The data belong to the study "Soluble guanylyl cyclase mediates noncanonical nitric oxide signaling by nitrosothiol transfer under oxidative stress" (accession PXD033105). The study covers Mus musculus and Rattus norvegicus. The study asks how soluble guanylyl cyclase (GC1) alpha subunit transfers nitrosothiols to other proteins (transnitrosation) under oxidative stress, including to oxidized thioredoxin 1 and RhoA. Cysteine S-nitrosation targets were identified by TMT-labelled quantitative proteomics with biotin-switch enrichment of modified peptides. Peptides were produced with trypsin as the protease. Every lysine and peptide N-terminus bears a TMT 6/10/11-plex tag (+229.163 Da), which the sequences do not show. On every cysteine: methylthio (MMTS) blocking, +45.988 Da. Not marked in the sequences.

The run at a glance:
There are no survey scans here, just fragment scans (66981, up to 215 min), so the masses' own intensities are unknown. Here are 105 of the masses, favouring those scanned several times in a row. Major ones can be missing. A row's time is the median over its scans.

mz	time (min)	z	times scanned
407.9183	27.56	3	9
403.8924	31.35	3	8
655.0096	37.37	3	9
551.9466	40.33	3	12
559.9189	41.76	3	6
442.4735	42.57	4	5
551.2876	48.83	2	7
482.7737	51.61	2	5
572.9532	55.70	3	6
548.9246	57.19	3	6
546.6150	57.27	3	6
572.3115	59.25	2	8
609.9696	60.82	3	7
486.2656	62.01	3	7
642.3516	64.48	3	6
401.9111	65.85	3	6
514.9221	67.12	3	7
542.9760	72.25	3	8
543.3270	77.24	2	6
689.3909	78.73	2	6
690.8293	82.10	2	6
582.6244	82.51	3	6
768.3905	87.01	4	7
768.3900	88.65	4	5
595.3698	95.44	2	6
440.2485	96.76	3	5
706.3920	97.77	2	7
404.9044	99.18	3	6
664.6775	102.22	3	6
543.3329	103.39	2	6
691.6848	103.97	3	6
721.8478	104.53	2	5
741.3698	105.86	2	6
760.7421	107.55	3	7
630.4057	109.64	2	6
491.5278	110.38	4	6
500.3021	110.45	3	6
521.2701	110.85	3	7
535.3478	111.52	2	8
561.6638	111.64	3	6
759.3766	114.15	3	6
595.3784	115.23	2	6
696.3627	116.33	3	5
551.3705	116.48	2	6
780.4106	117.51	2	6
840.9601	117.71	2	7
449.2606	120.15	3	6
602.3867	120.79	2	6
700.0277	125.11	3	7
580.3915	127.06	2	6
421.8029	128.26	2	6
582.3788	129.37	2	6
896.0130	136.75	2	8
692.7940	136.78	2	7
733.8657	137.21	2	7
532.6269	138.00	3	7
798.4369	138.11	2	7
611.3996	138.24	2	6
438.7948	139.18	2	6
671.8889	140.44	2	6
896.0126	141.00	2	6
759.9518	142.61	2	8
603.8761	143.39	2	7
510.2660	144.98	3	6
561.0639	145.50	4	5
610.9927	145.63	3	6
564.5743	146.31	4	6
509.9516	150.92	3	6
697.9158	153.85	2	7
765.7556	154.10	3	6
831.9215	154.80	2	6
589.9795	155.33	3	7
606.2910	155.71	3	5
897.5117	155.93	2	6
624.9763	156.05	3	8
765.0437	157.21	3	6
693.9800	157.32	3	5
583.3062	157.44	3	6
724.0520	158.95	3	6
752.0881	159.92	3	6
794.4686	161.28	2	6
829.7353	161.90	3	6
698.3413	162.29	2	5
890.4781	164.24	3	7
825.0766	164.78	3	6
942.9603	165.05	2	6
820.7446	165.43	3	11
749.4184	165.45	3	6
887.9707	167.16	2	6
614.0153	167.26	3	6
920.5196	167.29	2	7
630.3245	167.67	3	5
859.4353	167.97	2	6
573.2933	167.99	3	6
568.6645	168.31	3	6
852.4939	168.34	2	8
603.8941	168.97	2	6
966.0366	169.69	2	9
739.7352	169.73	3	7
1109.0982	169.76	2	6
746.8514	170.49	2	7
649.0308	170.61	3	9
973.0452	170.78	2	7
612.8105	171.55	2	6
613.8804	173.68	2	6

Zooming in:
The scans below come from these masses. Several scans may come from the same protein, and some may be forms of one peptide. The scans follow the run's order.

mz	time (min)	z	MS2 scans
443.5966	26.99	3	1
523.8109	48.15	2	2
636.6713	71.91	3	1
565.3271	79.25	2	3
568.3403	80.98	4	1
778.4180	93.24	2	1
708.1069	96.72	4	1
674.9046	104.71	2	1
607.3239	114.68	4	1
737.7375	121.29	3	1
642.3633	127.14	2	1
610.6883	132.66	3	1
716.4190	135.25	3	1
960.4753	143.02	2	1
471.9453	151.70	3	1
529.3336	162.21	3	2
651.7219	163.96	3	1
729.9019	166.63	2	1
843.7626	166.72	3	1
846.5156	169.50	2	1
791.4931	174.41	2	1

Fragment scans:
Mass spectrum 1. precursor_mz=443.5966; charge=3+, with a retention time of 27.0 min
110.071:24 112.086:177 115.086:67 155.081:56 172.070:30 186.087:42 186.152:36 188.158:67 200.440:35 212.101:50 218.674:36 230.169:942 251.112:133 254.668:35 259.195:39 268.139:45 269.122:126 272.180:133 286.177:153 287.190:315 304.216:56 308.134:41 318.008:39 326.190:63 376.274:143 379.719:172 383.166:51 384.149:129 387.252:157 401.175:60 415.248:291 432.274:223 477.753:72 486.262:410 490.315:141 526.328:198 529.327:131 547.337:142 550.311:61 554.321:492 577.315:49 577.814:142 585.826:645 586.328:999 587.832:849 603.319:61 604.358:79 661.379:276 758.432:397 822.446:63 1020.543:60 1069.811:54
Fragment assignments: 376.274 y1+ | 490.315 y2+ | 547.337 y3+ | 604.358 y4+ | 661.379 y5+ | 758.432 y6+ | 379.719 y6++ | 287.190 b1+ | 415.248 b2+ | 286.177 b3++ | 529.327 y3-H2O+ | 554.321 b3-NH3+ | 326.190 b4-NH3++ | 259.195 a1+ | 387.252 a2+ | 172.070 internal-GGG | 212.101 internal-PGG | 269.122 internal-PGGG | 383.166 internal-PGGGN | 112.086 imm. R-NH3 | 230.169 cleaved tag
Candidate peptides:
1. GQRPGGGNK (confident, 99%)
Source protein: Nucleolar RNA helicase 2 (Ddx21, Q3B8Q1, Rattus norvegicus)

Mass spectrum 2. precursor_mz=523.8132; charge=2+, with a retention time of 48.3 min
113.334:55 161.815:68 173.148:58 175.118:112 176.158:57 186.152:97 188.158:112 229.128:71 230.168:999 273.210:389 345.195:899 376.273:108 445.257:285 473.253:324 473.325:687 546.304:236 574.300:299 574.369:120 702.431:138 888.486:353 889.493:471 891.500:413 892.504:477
Fragment assignments: none
Candidate peptides: unassigned

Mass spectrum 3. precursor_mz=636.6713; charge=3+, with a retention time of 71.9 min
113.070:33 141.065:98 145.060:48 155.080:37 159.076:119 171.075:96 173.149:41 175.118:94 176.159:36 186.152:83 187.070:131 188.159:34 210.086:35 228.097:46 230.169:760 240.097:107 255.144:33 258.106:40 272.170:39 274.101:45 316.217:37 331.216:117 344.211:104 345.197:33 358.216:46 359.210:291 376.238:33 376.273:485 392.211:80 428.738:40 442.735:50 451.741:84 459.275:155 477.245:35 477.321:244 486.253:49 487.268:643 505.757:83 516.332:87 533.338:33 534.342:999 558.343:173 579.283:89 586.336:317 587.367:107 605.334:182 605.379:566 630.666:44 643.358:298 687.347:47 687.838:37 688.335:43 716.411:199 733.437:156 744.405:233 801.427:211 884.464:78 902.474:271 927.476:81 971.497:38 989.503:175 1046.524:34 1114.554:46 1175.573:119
Fragment assignments: 376.273 y1+ | 477.321 y2+ | 534.342 y3+ | 605.379 y4+ | 733.437 y5+ | 359.210 b1+ | 487.268 b2+ | 586.336 b3+ | 643.358 b4+ | 744.405 b5+ | 801.427 b6+ | 902.474 b7+ | 989.503 b8+ | 1046.524 b9+ | 1175.573 b10+ | 516.332 y3-H2O+ | 587.367 y4-H2O+ | 716.411 y5-NH3+ | 358.216 y5-H2O++ | 451.741 y7-NH3++ | 884.464 b7-H2O+ | 971.497 b8-H2O+ | 331.216 a1+ | 459.275 a2+ | 558.343 a3+ | 630.666 precursor-H2O+++ | 141.065 internal-GT-H2O | 145.060 internal-SG | 159.076 internal-GT | 187.070 internal-GE | 240.097 internal-EQ-H2O | 258.106 internal-EQ | 274.101 internal-SGE | 230.169 cleaved tag
Candidate peptides:
1. EQVGTGTSGEQAGTK (confident, 99%)
Source protein: Piezo-type mechanosensitive ion channel component 1 (Piezo1, Q0KL00, Rattus norvegicus)

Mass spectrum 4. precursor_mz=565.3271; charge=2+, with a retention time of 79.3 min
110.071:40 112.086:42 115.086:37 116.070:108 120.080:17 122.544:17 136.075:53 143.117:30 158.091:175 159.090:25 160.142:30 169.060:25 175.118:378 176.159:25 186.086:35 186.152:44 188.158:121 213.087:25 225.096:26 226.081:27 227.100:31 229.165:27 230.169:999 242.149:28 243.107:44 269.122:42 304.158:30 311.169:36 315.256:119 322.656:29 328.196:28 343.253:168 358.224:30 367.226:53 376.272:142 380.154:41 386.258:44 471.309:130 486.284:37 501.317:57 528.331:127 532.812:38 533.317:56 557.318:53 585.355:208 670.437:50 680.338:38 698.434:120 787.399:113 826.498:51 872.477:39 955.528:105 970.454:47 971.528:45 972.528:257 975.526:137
Fragment assignments: 175.118 y1+ | 304.158 y2+ | 787.399 y7+ | 343.253 b1+ | 471.309 b2+ | 528.331 b3+ | 585.355 b4+ | 698.434 b5+ | 826.498 b6+ | 955.528 b7+ | 158.091 y1-NH3+ | 315.256 a1+ | 670.437 a5+ | 243.107 internal-QGG | 112.086 imm. R-NH3 | 230.169 cleaved tag
Candidate peptides:
1. LQGGLQER (confident, 99%)
Source protein: Nucleolar RNA helicase 2 (Ddx21, Q3B8Q1, Rattus norvegicus)

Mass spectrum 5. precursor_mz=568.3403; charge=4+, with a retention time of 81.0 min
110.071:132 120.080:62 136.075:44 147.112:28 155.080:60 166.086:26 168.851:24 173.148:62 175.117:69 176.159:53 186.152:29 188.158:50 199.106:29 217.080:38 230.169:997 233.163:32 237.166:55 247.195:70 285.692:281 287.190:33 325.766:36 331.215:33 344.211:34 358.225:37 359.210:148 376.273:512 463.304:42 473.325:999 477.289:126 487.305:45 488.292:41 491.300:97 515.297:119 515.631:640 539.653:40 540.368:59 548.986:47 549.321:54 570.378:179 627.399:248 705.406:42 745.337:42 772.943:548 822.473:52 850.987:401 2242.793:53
Fragment assignments: 376.273 y1+ | 473.325 y2+ | 237.166 y2++ | 570.378 y3+ | 285.692 y3++ | 627.399 y4+ | 477.289 b7+++ | 772.943 b8++ | 515.631 b8+++ | 822.473 b9++ | 850.987 b10++ | 155.080 internal-GP | 217.080 internal-SE | 230.169 cleaved tag
Candidate peptides:
1. KKGPSEDDVGPPK (confident, 99%)
Source protein: Nucleolar RNA helicase 2 (Ddx21, Q3B8Q1, Rattus norvegicus)

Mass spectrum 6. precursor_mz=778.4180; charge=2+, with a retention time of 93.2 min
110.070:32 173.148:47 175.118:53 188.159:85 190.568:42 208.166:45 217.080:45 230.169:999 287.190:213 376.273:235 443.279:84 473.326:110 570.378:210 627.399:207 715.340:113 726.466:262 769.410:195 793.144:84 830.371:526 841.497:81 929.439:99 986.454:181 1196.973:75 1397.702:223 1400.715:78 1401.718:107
Compared with scan 5, this peptide measures about 714.51 Da lighter. Shared peaks include scan 5's y1+, y2+, y3+ and y4+.
Fragment assignments: 376.273 y1+ | 473.326 y2+ | 570.378 y3+ | 627.399 y4+ | 726.466 y5+ | 841.497 y6+ | 287.190 b1+ | 715.340 b5+ | 830.371 b6+ | 929.439 b7+ | 986.454 b8+ | 443.279 a3+ | 769.410 precursor-H2O++ | 217.080 internal-SE | 230.169 cleaved tag
Candidate peptides:
1. GPSEDDVGPPK (confident, 99%)
Source protein: Nucleolar RNA helicase 2 (Ddx21, Q3B8Q1, Rattus norvegicus)

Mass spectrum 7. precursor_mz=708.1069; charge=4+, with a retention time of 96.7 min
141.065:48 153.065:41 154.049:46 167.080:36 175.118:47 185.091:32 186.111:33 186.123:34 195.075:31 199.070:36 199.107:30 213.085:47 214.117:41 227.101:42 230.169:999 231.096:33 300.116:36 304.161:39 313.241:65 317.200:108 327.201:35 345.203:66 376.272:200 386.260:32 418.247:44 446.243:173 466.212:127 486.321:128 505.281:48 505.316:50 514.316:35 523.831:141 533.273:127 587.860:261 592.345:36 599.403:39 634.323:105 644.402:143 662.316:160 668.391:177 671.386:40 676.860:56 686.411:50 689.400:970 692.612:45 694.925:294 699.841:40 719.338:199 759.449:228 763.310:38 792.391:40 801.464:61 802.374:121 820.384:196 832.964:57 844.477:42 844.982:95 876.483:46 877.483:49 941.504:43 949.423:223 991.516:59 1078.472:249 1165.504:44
Fragment assignments: 376.272 y1+ | 505.316 y2+ | 592.345 y3+ | 689.400 y4+ | 345.203 y4++ | 523.831 y5++ | 587.860 y6++ | 644.402 y7++ | 694.925 y8++ | 759.449 y9++ | 832.964 y10++ | 876.483 y11++ | 317.200 b1+ | 446.243 b2+ | 533.273 b3+ | 662.316 b4+ | 719.338 b5+ | 820.384 b6+ | 949.423 b7+ | 1078.472 b8+ | 1165.504 b9+ | 671.386 y4-H2O+ | 686.411 y8-NH3++ | 844.477 y11-CH4SO++ | 802.374 b6-H2O+ | 418.247 a2+ | 505.281 a3+ | 634.323 a4+ | 792.391 a6+ | 167.080 internal-PS-H2O | 185.091 internal-PS | 213.085 internal-TE-H2O | 231.096 internal-TE | 486.321 internal-QK | 599.403 internal-LQK | 230.169 cleaved tag
Candidate peptides:
1. SESEGTEESM[Oxidation]ETLQKPSEK (confident, 99%)
Source protein: Nucleolar RNA helicase 2 (Ddx21, Q3B8Q1, Rattus norvegicus)

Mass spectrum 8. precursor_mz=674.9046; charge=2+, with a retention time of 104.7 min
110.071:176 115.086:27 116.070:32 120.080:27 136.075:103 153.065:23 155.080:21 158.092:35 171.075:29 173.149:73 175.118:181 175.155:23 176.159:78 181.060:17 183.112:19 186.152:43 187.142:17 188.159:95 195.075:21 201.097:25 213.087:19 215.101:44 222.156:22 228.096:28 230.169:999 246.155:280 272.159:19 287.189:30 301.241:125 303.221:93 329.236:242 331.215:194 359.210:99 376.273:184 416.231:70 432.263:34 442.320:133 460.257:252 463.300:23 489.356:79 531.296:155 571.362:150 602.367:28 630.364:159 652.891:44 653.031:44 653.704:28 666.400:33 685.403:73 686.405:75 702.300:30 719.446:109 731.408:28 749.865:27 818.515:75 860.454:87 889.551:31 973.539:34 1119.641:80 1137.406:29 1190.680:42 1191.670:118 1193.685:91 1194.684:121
Fragment assignments: 376.273 y1+ | 489.356 y2+ | 719.446 y4+ | 818.515 y5+ | 889.551 y6+ | 331.215 b1+ | 460.257 b2+ | 531.296 b3+ | 630.364 b4+ | 731.408 b5+ | 860.454 b6+ | 973.539 b7+ | 303.221 a1+ | 432.263 a2+ | 602.367 a4+ | 272.159 internal-AVT | 230.169 cleaved tag
Candidate peptides:
1. TEAVTEIK (confident, 99%)
Source protein: Nucleolar RNA helicase 2 (Ddx21, Q3B8Q1, Rattus norvegicus)

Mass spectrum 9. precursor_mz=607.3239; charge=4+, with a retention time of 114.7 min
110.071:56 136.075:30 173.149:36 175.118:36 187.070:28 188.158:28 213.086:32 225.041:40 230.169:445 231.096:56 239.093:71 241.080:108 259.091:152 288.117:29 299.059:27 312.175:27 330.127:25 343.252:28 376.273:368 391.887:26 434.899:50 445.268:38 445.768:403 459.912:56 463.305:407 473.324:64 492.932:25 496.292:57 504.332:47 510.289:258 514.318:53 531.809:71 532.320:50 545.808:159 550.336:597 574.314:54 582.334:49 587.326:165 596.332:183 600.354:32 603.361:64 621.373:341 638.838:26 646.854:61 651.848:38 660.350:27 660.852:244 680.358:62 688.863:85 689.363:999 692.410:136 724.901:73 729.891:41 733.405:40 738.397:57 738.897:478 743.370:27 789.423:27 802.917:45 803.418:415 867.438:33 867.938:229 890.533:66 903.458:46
Fragment assignments: 376.273 y1+ | 463.305 y2+ | 550.336 y3+ | 621.373 y4+ | 692.410 y5+ | 890.533 b4+ | 445.768 b4++ | 510.289 b5++ | 545.808 b6++ | 596.332 b7++ | 660.852 b8++ | 689.363 b9++ | 738.897 b10++ | 803.418 b11++ | 867.938 b12++ | 903.458 b13++ | 603.361 y4-H2O+ | 587.326 b7-H2O++ | 651.848 b8-H2O++ | 680.358 b9-H2O++ | 729.891 b10-H2O++ | 187.070 internal-EG | 213.086 internal-TE-H2O | 231.096 internal-TE | 241.080 internal-EE-H2O | 259.091 internal-EE | 288.117 internal-TEG | 330.127 internal-EEA | 230.169 cleaved tag
Candidate peptides:
1. SKTDEATEGVEEAASSK (confident, 99%)
Source protein: Nucleolar RNA helicase 2 (Ddx21, Q3B8Q1, Rattus norvegicus)

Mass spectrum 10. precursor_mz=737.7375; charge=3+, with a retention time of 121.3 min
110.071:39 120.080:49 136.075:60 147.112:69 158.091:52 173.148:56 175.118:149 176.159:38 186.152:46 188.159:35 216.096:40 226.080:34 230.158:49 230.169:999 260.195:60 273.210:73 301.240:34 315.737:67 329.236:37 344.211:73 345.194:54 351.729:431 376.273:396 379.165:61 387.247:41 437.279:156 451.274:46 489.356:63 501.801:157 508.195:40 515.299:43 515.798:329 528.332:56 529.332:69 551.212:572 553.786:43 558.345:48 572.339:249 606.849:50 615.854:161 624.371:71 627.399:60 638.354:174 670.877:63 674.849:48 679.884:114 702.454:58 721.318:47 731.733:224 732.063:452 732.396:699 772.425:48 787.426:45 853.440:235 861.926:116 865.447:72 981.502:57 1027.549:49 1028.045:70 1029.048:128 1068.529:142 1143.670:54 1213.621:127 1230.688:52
Fragment assignments: 376.273 y1+ | 489.356 y2+ | 638.354 y3+ | 853.440 y5+ | 981.502 y6+ | 1068.529 y7+ | 702.454 b2+ | 351.729 b2++ | 387.247 b3++ | 451.274 b4++ | 515.798 b5++ | 1143.670 b6+ | 572.339 b6++ | 615.854 b7++ | 679.884 b8++ | 787.426 b10++ | 861.926 b11++ | 606.849 b7-H2O++ | 670.877 b8-H2O++ | 731.733 precursor-H2O+++ | 732.063 precursor-NH3+++ | 216.096 internal-SQ | 230.169 cleaved tag | 732.396 precursor-NH3+++ M+1
Candidate peptides:
1. KDAQELSQNTCIK (confident, 99%)
Source protein: Nucleolar RNA helicase 2 (Ddx21, Q3B8Q1, Rattus norvegicus)

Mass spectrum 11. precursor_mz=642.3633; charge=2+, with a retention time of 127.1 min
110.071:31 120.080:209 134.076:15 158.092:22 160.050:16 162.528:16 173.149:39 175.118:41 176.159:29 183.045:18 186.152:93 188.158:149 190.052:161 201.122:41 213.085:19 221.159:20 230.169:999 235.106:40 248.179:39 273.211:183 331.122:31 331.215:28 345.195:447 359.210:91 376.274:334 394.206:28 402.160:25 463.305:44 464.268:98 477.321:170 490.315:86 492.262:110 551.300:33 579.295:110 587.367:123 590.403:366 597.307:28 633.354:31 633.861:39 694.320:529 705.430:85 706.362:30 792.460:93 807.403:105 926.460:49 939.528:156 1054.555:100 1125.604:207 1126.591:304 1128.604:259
Fragment assignments: 376.274 y1+ | 477.321 y2+ | 590.403 y3+ | 705.430 y4+ | 792.460 y5+ | 939.528 y6+ | 345.195 b1+ | 492.262 b2+ | 579.295 b3+ | 694.320 b4+ | 807.403 b5+ | 464.268 a2+ | 551.300 a3+ | 633.354 precursor-H2O++ | 235.106 internal-FS | 120.080 imm. F | 230.169 cleaved tag | 633.861 precursor-H2O++ M+1
Candidate peptides:
1. DFSDITK (confident, 99%)
Source protein: Nucleolar RNA helicase 2 (Ddx21, Q3B8Q1, Rattus norvegicus)

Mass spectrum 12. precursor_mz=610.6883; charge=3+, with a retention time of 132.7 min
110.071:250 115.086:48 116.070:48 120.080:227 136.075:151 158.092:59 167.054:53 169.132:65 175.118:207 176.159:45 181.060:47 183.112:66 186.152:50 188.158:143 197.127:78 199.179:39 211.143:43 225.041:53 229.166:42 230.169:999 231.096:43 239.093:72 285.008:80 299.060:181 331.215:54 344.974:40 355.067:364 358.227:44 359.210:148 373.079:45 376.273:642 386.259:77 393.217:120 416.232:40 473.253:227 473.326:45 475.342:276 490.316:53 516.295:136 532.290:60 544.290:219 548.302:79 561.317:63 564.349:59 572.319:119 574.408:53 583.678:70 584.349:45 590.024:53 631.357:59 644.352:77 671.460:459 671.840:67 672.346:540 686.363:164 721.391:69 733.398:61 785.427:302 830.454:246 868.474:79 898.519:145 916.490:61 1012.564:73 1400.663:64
Fragment assignments: 376.273 y1+ | 475.342 y2+ | 574.408 y3+ | 671.460 y4+ | 359.210 b1+ | 473.253 b2+ | 544.290 b3+ | 672.346 b4+ | 785.427 b5+ | 898.519 b6+ | 1012.564 b7+ | 331.215 a1+ | 516.295 a3+ | 644.352 a4+ | 230.169 cleaved tag
Candidate peptides:
1. ENAQLLNM[Oxidation]PVVK (confident, 99%)
Source protein: DNA polymerase nu (Haus3, F1LWX6, Rattus norvegicus)

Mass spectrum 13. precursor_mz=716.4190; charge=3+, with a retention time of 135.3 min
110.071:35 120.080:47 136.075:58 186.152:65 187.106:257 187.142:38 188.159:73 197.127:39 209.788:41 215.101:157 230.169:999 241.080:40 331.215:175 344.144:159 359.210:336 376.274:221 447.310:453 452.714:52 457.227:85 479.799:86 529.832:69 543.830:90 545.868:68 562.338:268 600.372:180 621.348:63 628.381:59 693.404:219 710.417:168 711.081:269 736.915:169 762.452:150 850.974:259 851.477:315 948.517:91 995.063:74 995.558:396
Fragment assignments: 376.274 y1+ | 447.310 y2+ | 562.338 y3+ | 762.452 y5+ | 948.517 y7+ | 359.210 b1+ | 479.799 b4++ | 543.830 b5++ | 600.372 b6++ | 693.404 b8++ | 736.915 b9++ | 850.974 b11++ | 331.215 a1+ | 710.417 precursor-H2O+++ | 230.169 cleaved tag | 851.477 b11++ M+1
Candidate peptides:
1. ELKEQLGESIDAK (confident, 99%)
Source protein: Nucleolar RNA helicase 2 (Ddx21, Q3B8Q1, Rattus norvegicus)

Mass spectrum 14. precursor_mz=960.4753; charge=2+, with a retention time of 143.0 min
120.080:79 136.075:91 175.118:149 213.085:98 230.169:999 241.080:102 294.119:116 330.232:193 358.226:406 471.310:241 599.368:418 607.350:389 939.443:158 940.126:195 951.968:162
Fragment assignments: 175.118 y1+ | 607.350 y5+ | 358.226 b1+ | 471.310 b2+ | 599.368 b3+ | 330.232 a1+ | 951.968 precursor-NH3++ | 213.085 internal-PD | 136.075 imm. Y | 230.169 cleaved tag
Candidate peptides:
1. QLQPDEEEDYLGVR (fairly confident, 90%)
Source protein: Piezo-type mechanosensitive ion channel component 1 (Piezo1, Q0KL00, Rattus norvegicus)

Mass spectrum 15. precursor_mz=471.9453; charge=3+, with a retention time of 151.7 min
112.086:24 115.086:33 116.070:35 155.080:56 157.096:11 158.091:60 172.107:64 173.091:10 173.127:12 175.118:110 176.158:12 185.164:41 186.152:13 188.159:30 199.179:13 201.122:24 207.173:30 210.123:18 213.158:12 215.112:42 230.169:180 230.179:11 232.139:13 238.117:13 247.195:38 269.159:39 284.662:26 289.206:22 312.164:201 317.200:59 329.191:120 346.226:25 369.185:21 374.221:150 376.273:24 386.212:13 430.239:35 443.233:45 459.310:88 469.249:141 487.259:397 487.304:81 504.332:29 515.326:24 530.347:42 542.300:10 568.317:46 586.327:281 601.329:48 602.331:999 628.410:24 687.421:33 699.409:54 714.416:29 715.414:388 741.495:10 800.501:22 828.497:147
Fragment assignments: 175.118 y1+ | 232.139 y2+ | 329.191 y3+ | 430.239 y4+ | 487.259 y5+ | 586.327 y6+ | 699.409 y7+ | 317.200 b1+ | 374.221 b2+ | 487.304 b3+ | 602.331 b4+ | 715.414 b5+ | 828.497 b6+ | 158.091 y1-NH3+ | 215.112 y2-NH3+ | 312.164 y3-NH3+ | 469.249 y5-H2O+ | 568.317 y6-H2O+ | 284.662 y6-H2O++ | 289.206 a1+ | 346.226 a2+ | 459.310 a3+ | 687.421 a5+ | 800.501 a6+ | 155.080 internal-PG | 157.096 internal-VG | 185.164 internal-LV-CO | 213.158 internal-LV | 112.086 imm. R-NH3 | 230.169 cleaved tag
Candidate peptides:
1. SGIDILVGTPGR (confident, 99%)
Source protein: Nucleolar RNA helicase 2 (Ddx21, Q3B8Q1, Rattus norvegicus)

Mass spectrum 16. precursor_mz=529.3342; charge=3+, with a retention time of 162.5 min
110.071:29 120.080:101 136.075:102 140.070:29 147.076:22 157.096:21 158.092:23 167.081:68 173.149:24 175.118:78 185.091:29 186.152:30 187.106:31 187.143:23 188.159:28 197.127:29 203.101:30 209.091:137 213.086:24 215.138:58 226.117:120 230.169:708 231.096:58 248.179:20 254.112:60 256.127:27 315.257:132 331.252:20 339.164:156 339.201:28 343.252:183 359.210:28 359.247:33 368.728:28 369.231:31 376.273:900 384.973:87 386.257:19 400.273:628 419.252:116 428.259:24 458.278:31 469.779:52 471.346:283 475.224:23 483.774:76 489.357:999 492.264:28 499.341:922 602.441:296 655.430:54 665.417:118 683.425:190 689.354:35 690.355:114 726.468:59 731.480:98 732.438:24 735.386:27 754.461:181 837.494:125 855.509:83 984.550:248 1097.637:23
Fragment assignments: 376.273 y1+ | 489.357 y2+ | 602.441 y3+ | 731.480 y4+ | 343.252 b1+ | 400.273 b2+ | 499.341 b3+ | 683.425 b5+ | 754.461 b6+ | 855.509 b7+ | 984.550 b8+ | 1097.637 b9+ | 359.247 y1-NH3+ | 665.417 b5-H2O+ | 837.494 b7-H2O+ | 315.257 a1+ | 471.346 a3+ | 655.430 a5+ | 726.468 a6+ | 157.096 internal-GV | 167.081 internal-PS-H2O | 185.091 internal-PS | 197.127 internal-VP | 203.101 internal-TE-CO | 213.086 internal-TE-H2O | 231.096 internal-TE | 256.127 internal-PSA | 230.169 cleaved tag
Candidate peptides:
1. IGVPSATEIIK (confident, 99%)
Source protein: Nucleolar RNA helicase 2 (Ddx21, Q3B8Q1, Rattus norvegicus)

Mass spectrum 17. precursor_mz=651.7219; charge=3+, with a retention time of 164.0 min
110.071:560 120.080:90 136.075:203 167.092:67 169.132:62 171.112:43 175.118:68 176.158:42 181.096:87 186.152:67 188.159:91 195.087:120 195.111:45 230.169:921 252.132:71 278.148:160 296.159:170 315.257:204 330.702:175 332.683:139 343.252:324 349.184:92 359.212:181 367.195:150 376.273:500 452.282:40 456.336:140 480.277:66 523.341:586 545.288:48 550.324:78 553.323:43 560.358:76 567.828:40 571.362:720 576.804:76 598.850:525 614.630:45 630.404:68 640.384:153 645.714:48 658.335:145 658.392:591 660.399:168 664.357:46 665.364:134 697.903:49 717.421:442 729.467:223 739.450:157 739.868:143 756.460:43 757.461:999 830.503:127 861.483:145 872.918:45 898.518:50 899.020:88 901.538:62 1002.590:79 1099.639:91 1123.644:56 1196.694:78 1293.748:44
Fragment assignments: 376.273 y1+ | 523.341 y2+ | 660.399 y3+ | 330.702 y3++ | 717.421 y4+ | 359.212 y4++ | 830.503 y5+ | 901.538 y6+ | 1002.590 y7+ | 1099.639 y8+ | 550.324 y8++ | 1196.694 y9+ | 598.850 y9++ | 343.252 b1+ | 456.336 b2+ | 571.362 b3+ | 658.392 b4+ | 757.461 b5+ | 1123.644 b9+ | 1293.748 b11+ | 640.384 b4-H2O+ | 739.450 b5-H2O+ | 315.257 a1+ | 729.467 a5+ | 645.714 precursor-H2O+++ | 167.092 internal-GH-CO | 171.112 internal-IG | 195.087 internal-GH | 195.111 internal-PP | 278.148 internal-PPT-H2O | 296.159 internal-PPT | 367.195 internal-PPTA | 480.277 internal-PPTAI | 110.071 imm. H | 120.080 imm. F | 230.169 cleaved tag
Candidate peptides:
1. LLDSVPPTAIGHFK (confident, 99%)
Source protein: Nucleolar RNA helicase 2 (Ddx21, Q3B8Q1, Rattus norvegicus)

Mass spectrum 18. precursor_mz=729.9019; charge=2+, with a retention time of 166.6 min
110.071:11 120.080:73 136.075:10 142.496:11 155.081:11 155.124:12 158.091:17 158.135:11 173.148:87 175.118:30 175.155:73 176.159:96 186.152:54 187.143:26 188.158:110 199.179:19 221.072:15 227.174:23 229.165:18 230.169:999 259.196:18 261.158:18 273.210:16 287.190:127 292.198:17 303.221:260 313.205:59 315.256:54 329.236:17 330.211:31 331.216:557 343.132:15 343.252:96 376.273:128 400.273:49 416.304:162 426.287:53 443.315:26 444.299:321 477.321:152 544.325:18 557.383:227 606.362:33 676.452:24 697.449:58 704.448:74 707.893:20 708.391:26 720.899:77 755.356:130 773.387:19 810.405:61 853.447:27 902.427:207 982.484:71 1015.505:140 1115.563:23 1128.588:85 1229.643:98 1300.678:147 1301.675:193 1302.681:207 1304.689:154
Fragment assignments: 376.273 y1+ | 477.321 y2+ | 606.362 y3+ | 755.356 y4+ | 902.427 y5+ | 1015.505 y6+ | 1128.588 y7+ | 331.216 b1+ | 444.299 b2+ | 557.383 b3+ | 704.448 b4+ | 853.447 b5+ | 982.484 b6+ | 426.287 b2-H2O+ | 303.221 a1+ | 416.304 a2+ | 676.452 a4+ | 720.899 precursor-H2O++ | 199.179 internal-II-CO | 227.174 internal-II | 261.158 internal-IF | 120.080 imm. F | 230.169 cleaved tag
Candidate peptides:
1. TIIFCETK (confident, 99%)
Source protein: Nucleolar RNA helicase 2 (Ddx21, Q3B8Q1, Rattus norvegicus)

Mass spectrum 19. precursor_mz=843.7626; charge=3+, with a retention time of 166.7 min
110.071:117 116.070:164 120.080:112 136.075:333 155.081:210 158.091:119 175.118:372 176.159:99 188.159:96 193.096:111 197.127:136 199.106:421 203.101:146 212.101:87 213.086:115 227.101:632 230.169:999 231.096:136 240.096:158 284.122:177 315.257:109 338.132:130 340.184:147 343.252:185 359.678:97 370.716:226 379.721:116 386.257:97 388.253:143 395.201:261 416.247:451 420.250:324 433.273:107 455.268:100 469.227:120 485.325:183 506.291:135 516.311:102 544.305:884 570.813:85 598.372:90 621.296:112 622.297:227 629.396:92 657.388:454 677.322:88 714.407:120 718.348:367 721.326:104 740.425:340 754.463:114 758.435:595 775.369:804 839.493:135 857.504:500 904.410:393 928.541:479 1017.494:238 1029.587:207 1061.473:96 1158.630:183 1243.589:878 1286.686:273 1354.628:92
Fragment assignments: 175.118 y1+ | 395.201 y3+ | 621.296 y5+ | 718.348 y6+ | 359.678 y6++ | 775.369 y7+ | 904.410 y8+ | 1017.494 y9+ | 1243.589 y11+ | 622.297 y11++ | 416.247 b1+ | 544.305 b2+ | 657.388 b3+ | 758.435 b4+ | 857.504 b5+ | 928.541 b6+ | 1029.587 b7+ | 1158.630 b8+ | 1286.686 b9+ | 158.091 y1-NH3+ | 1354.628 y12-NH3+ | 677.322 y12-H2O++ | 740.425 b4-H2O+ | 839.493 b5-H2O+ | 388.253 a1+ | 516.311 a2+ | 629.396 a3+ | 155.081 internal-GP | 199.106 internal-PE-CO | 203.101 internal-TE-CO | 213.086 internal-TE-H2O | 227.101 internal-PE | 231.096 internal-TE | 284.122 internal-EGP | 340.184 internal-PEL | 469.227 internal-PELE | 136.075 imm. Y | 230.169 cleaved tag
Candidate peptides:
1. WQLTVATEQPELEGPPEGYR (confident, 99%)
Source protein: Nucleolar RNA helicase 2 (Ddx21, Q3B8Q1, Rattus norvegicus)

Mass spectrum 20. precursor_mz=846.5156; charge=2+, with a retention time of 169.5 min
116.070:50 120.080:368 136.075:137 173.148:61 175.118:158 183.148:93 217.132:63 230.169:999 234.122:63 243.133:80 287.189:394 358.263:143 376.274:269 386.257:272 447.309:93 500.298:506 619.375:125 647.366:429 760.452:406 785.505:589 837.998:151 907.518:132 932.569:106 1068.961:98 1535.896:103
Fragment assignments: 376.274 y1+ | 447.309 y2+ | 785.505 y5+ | 932.569 y6+ | 287.189 b1+ | 386.257 b2+ | 500.298 b3+ | 647.366 b4+ | 760.452 b5+ | 907.518 b6+ | 358.263 a2+ | 619.375 a4+ | 837.998 precursor-NH3++ | 120.080 imm. F | 230.169 cleaved tag
Candidate peptides:
1. GVNFLFPIQAK (confident, 99%)
Source protein: Nucleolar RNA helicase 2 (Ddx21, Q3B8Q1, Rattus norvegicus)

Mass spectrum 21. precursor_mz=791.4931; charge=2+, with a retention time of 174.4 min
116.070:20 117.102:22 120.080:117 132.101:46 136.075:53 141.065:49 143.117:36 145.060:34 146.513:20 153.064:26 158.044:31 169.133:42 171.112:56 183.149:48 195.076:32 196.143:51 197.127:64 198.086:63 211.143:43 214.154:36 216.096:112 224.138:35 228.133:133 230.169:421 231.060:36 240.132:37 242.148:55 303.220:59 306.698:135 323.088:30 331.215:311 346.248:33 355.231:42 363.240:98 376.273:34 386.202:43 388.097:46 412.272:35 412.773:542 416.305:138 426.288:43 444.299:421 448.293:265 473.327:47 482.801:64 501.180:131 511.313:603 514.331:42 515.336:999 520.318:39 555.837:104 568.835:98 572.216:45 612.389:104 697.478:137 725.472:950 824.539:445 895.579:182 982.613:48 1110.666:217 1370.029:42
Fragment assignments: 132.101 y1+ | 331.215 b1+ | 444.299 b2+ | 515.336 b3+ | 612.389 b4+ | 725.472 b5+ | 824.539 b6+ | 895.579 b7+ | 982.613 b8+ | 1110.666 b10+ | 355.231 y3-H2O+ | 426.288 b2-H2O+ | 303.220 a1+ | 416.305 a2+ | 697.478 a5+ | 143.117 internal-VA-CO | 145.060 internal-SG | 171.112 internal-VA | 183.149 internal-PL-CO | 198.086 internal-ASG-H2O | 211.143 internal-PL | 214.154 internal-QL-CO | 216.096 internal-ASG | 228.133 internal-VQ | 242.148 internal-QL | 230.169 cleaved tag
Candidate peptides:
1. TIAPLVASGAVQLI (fairly confident, 90%)
Source protein: DNA replication complex GINS protein SLD5 (Gins4, Q499W2, Rattus norvegicus)

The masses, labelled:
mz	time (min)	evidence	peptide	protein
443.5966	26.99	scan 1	GQRPGGGNK	Ddx21
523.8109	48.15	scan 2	no label	-
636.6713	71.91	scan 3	EQVGTGTSGEQAGTK	Piezo1
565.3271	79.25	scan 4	LQGGLQER	Ddx21
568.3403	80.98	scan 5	KKGPSEDDVGPPK	Ddx21
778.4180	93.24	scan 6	GPSEDDVGPPK	Ddx21
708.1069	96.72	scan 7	SESEGTEESM[Oxidation]ETLQKPSEK	Ddx21
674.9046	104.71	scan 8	TEAVTEIK	Ddx21
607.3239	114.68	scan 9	SKTDEATEGVEEAASSK	Ddx21
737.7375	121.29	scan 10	KDAQELSQNTCIK	Ddx21
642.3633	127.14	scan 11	DFSDITK	Ddx21
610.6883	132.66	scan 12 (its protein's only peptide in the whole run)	ENAQLLNM[Oxidation]PVVK	Haus3 (rests on one peptide)
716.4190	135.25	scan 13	ELKEQLGESIDAK	Ddx21
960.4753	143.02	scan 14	QLQPDEEEDYLGVR	Piezo1
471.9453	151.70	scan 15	SGIDILVGTPGR	Ddx21
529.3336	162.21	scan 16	IGVPSATEIIK	Ddx21
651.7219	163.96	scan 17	LLDSVPPTAIGHFK	Ddx21
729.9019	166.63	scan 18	TIIFCETK	Ddx21
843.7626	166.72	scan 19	WQLTVATEQPELEGPPEGYR	Ddx21
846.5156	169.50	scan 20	GVNFLFPIQAK	Ddx21
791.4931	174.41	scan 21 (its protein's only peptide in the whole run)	TIAPLVASGAVQLI	Gins4 (rests on one peptide)

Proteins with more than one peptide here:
- Scans 1, 4, 5, 6, 7, 8, 9, 10, 11, 13, 15, 16, 17, 18, 19 and 20: 16 peptides of Nucleolar RNA helicase 2 (Ddx21, Q3B8Q1, Rattus norvegicus). These scans cover residues 11-29, 38-54, 60-72, 201-211, 244-251, 275-281, 303-314, 437-457, 559-569, 578-591, 652-664, 683-690, 699-718 and 755-763 of its 782 residues.
- Scans 3 and 14: 2 peptides of Piezo-type mechanosensitive ion channel component 1 (Piezo1, Q0KL00, Rattus norvegicus). These scans cover residues 2377-2390 and 2396-2410 of its 2535 residues.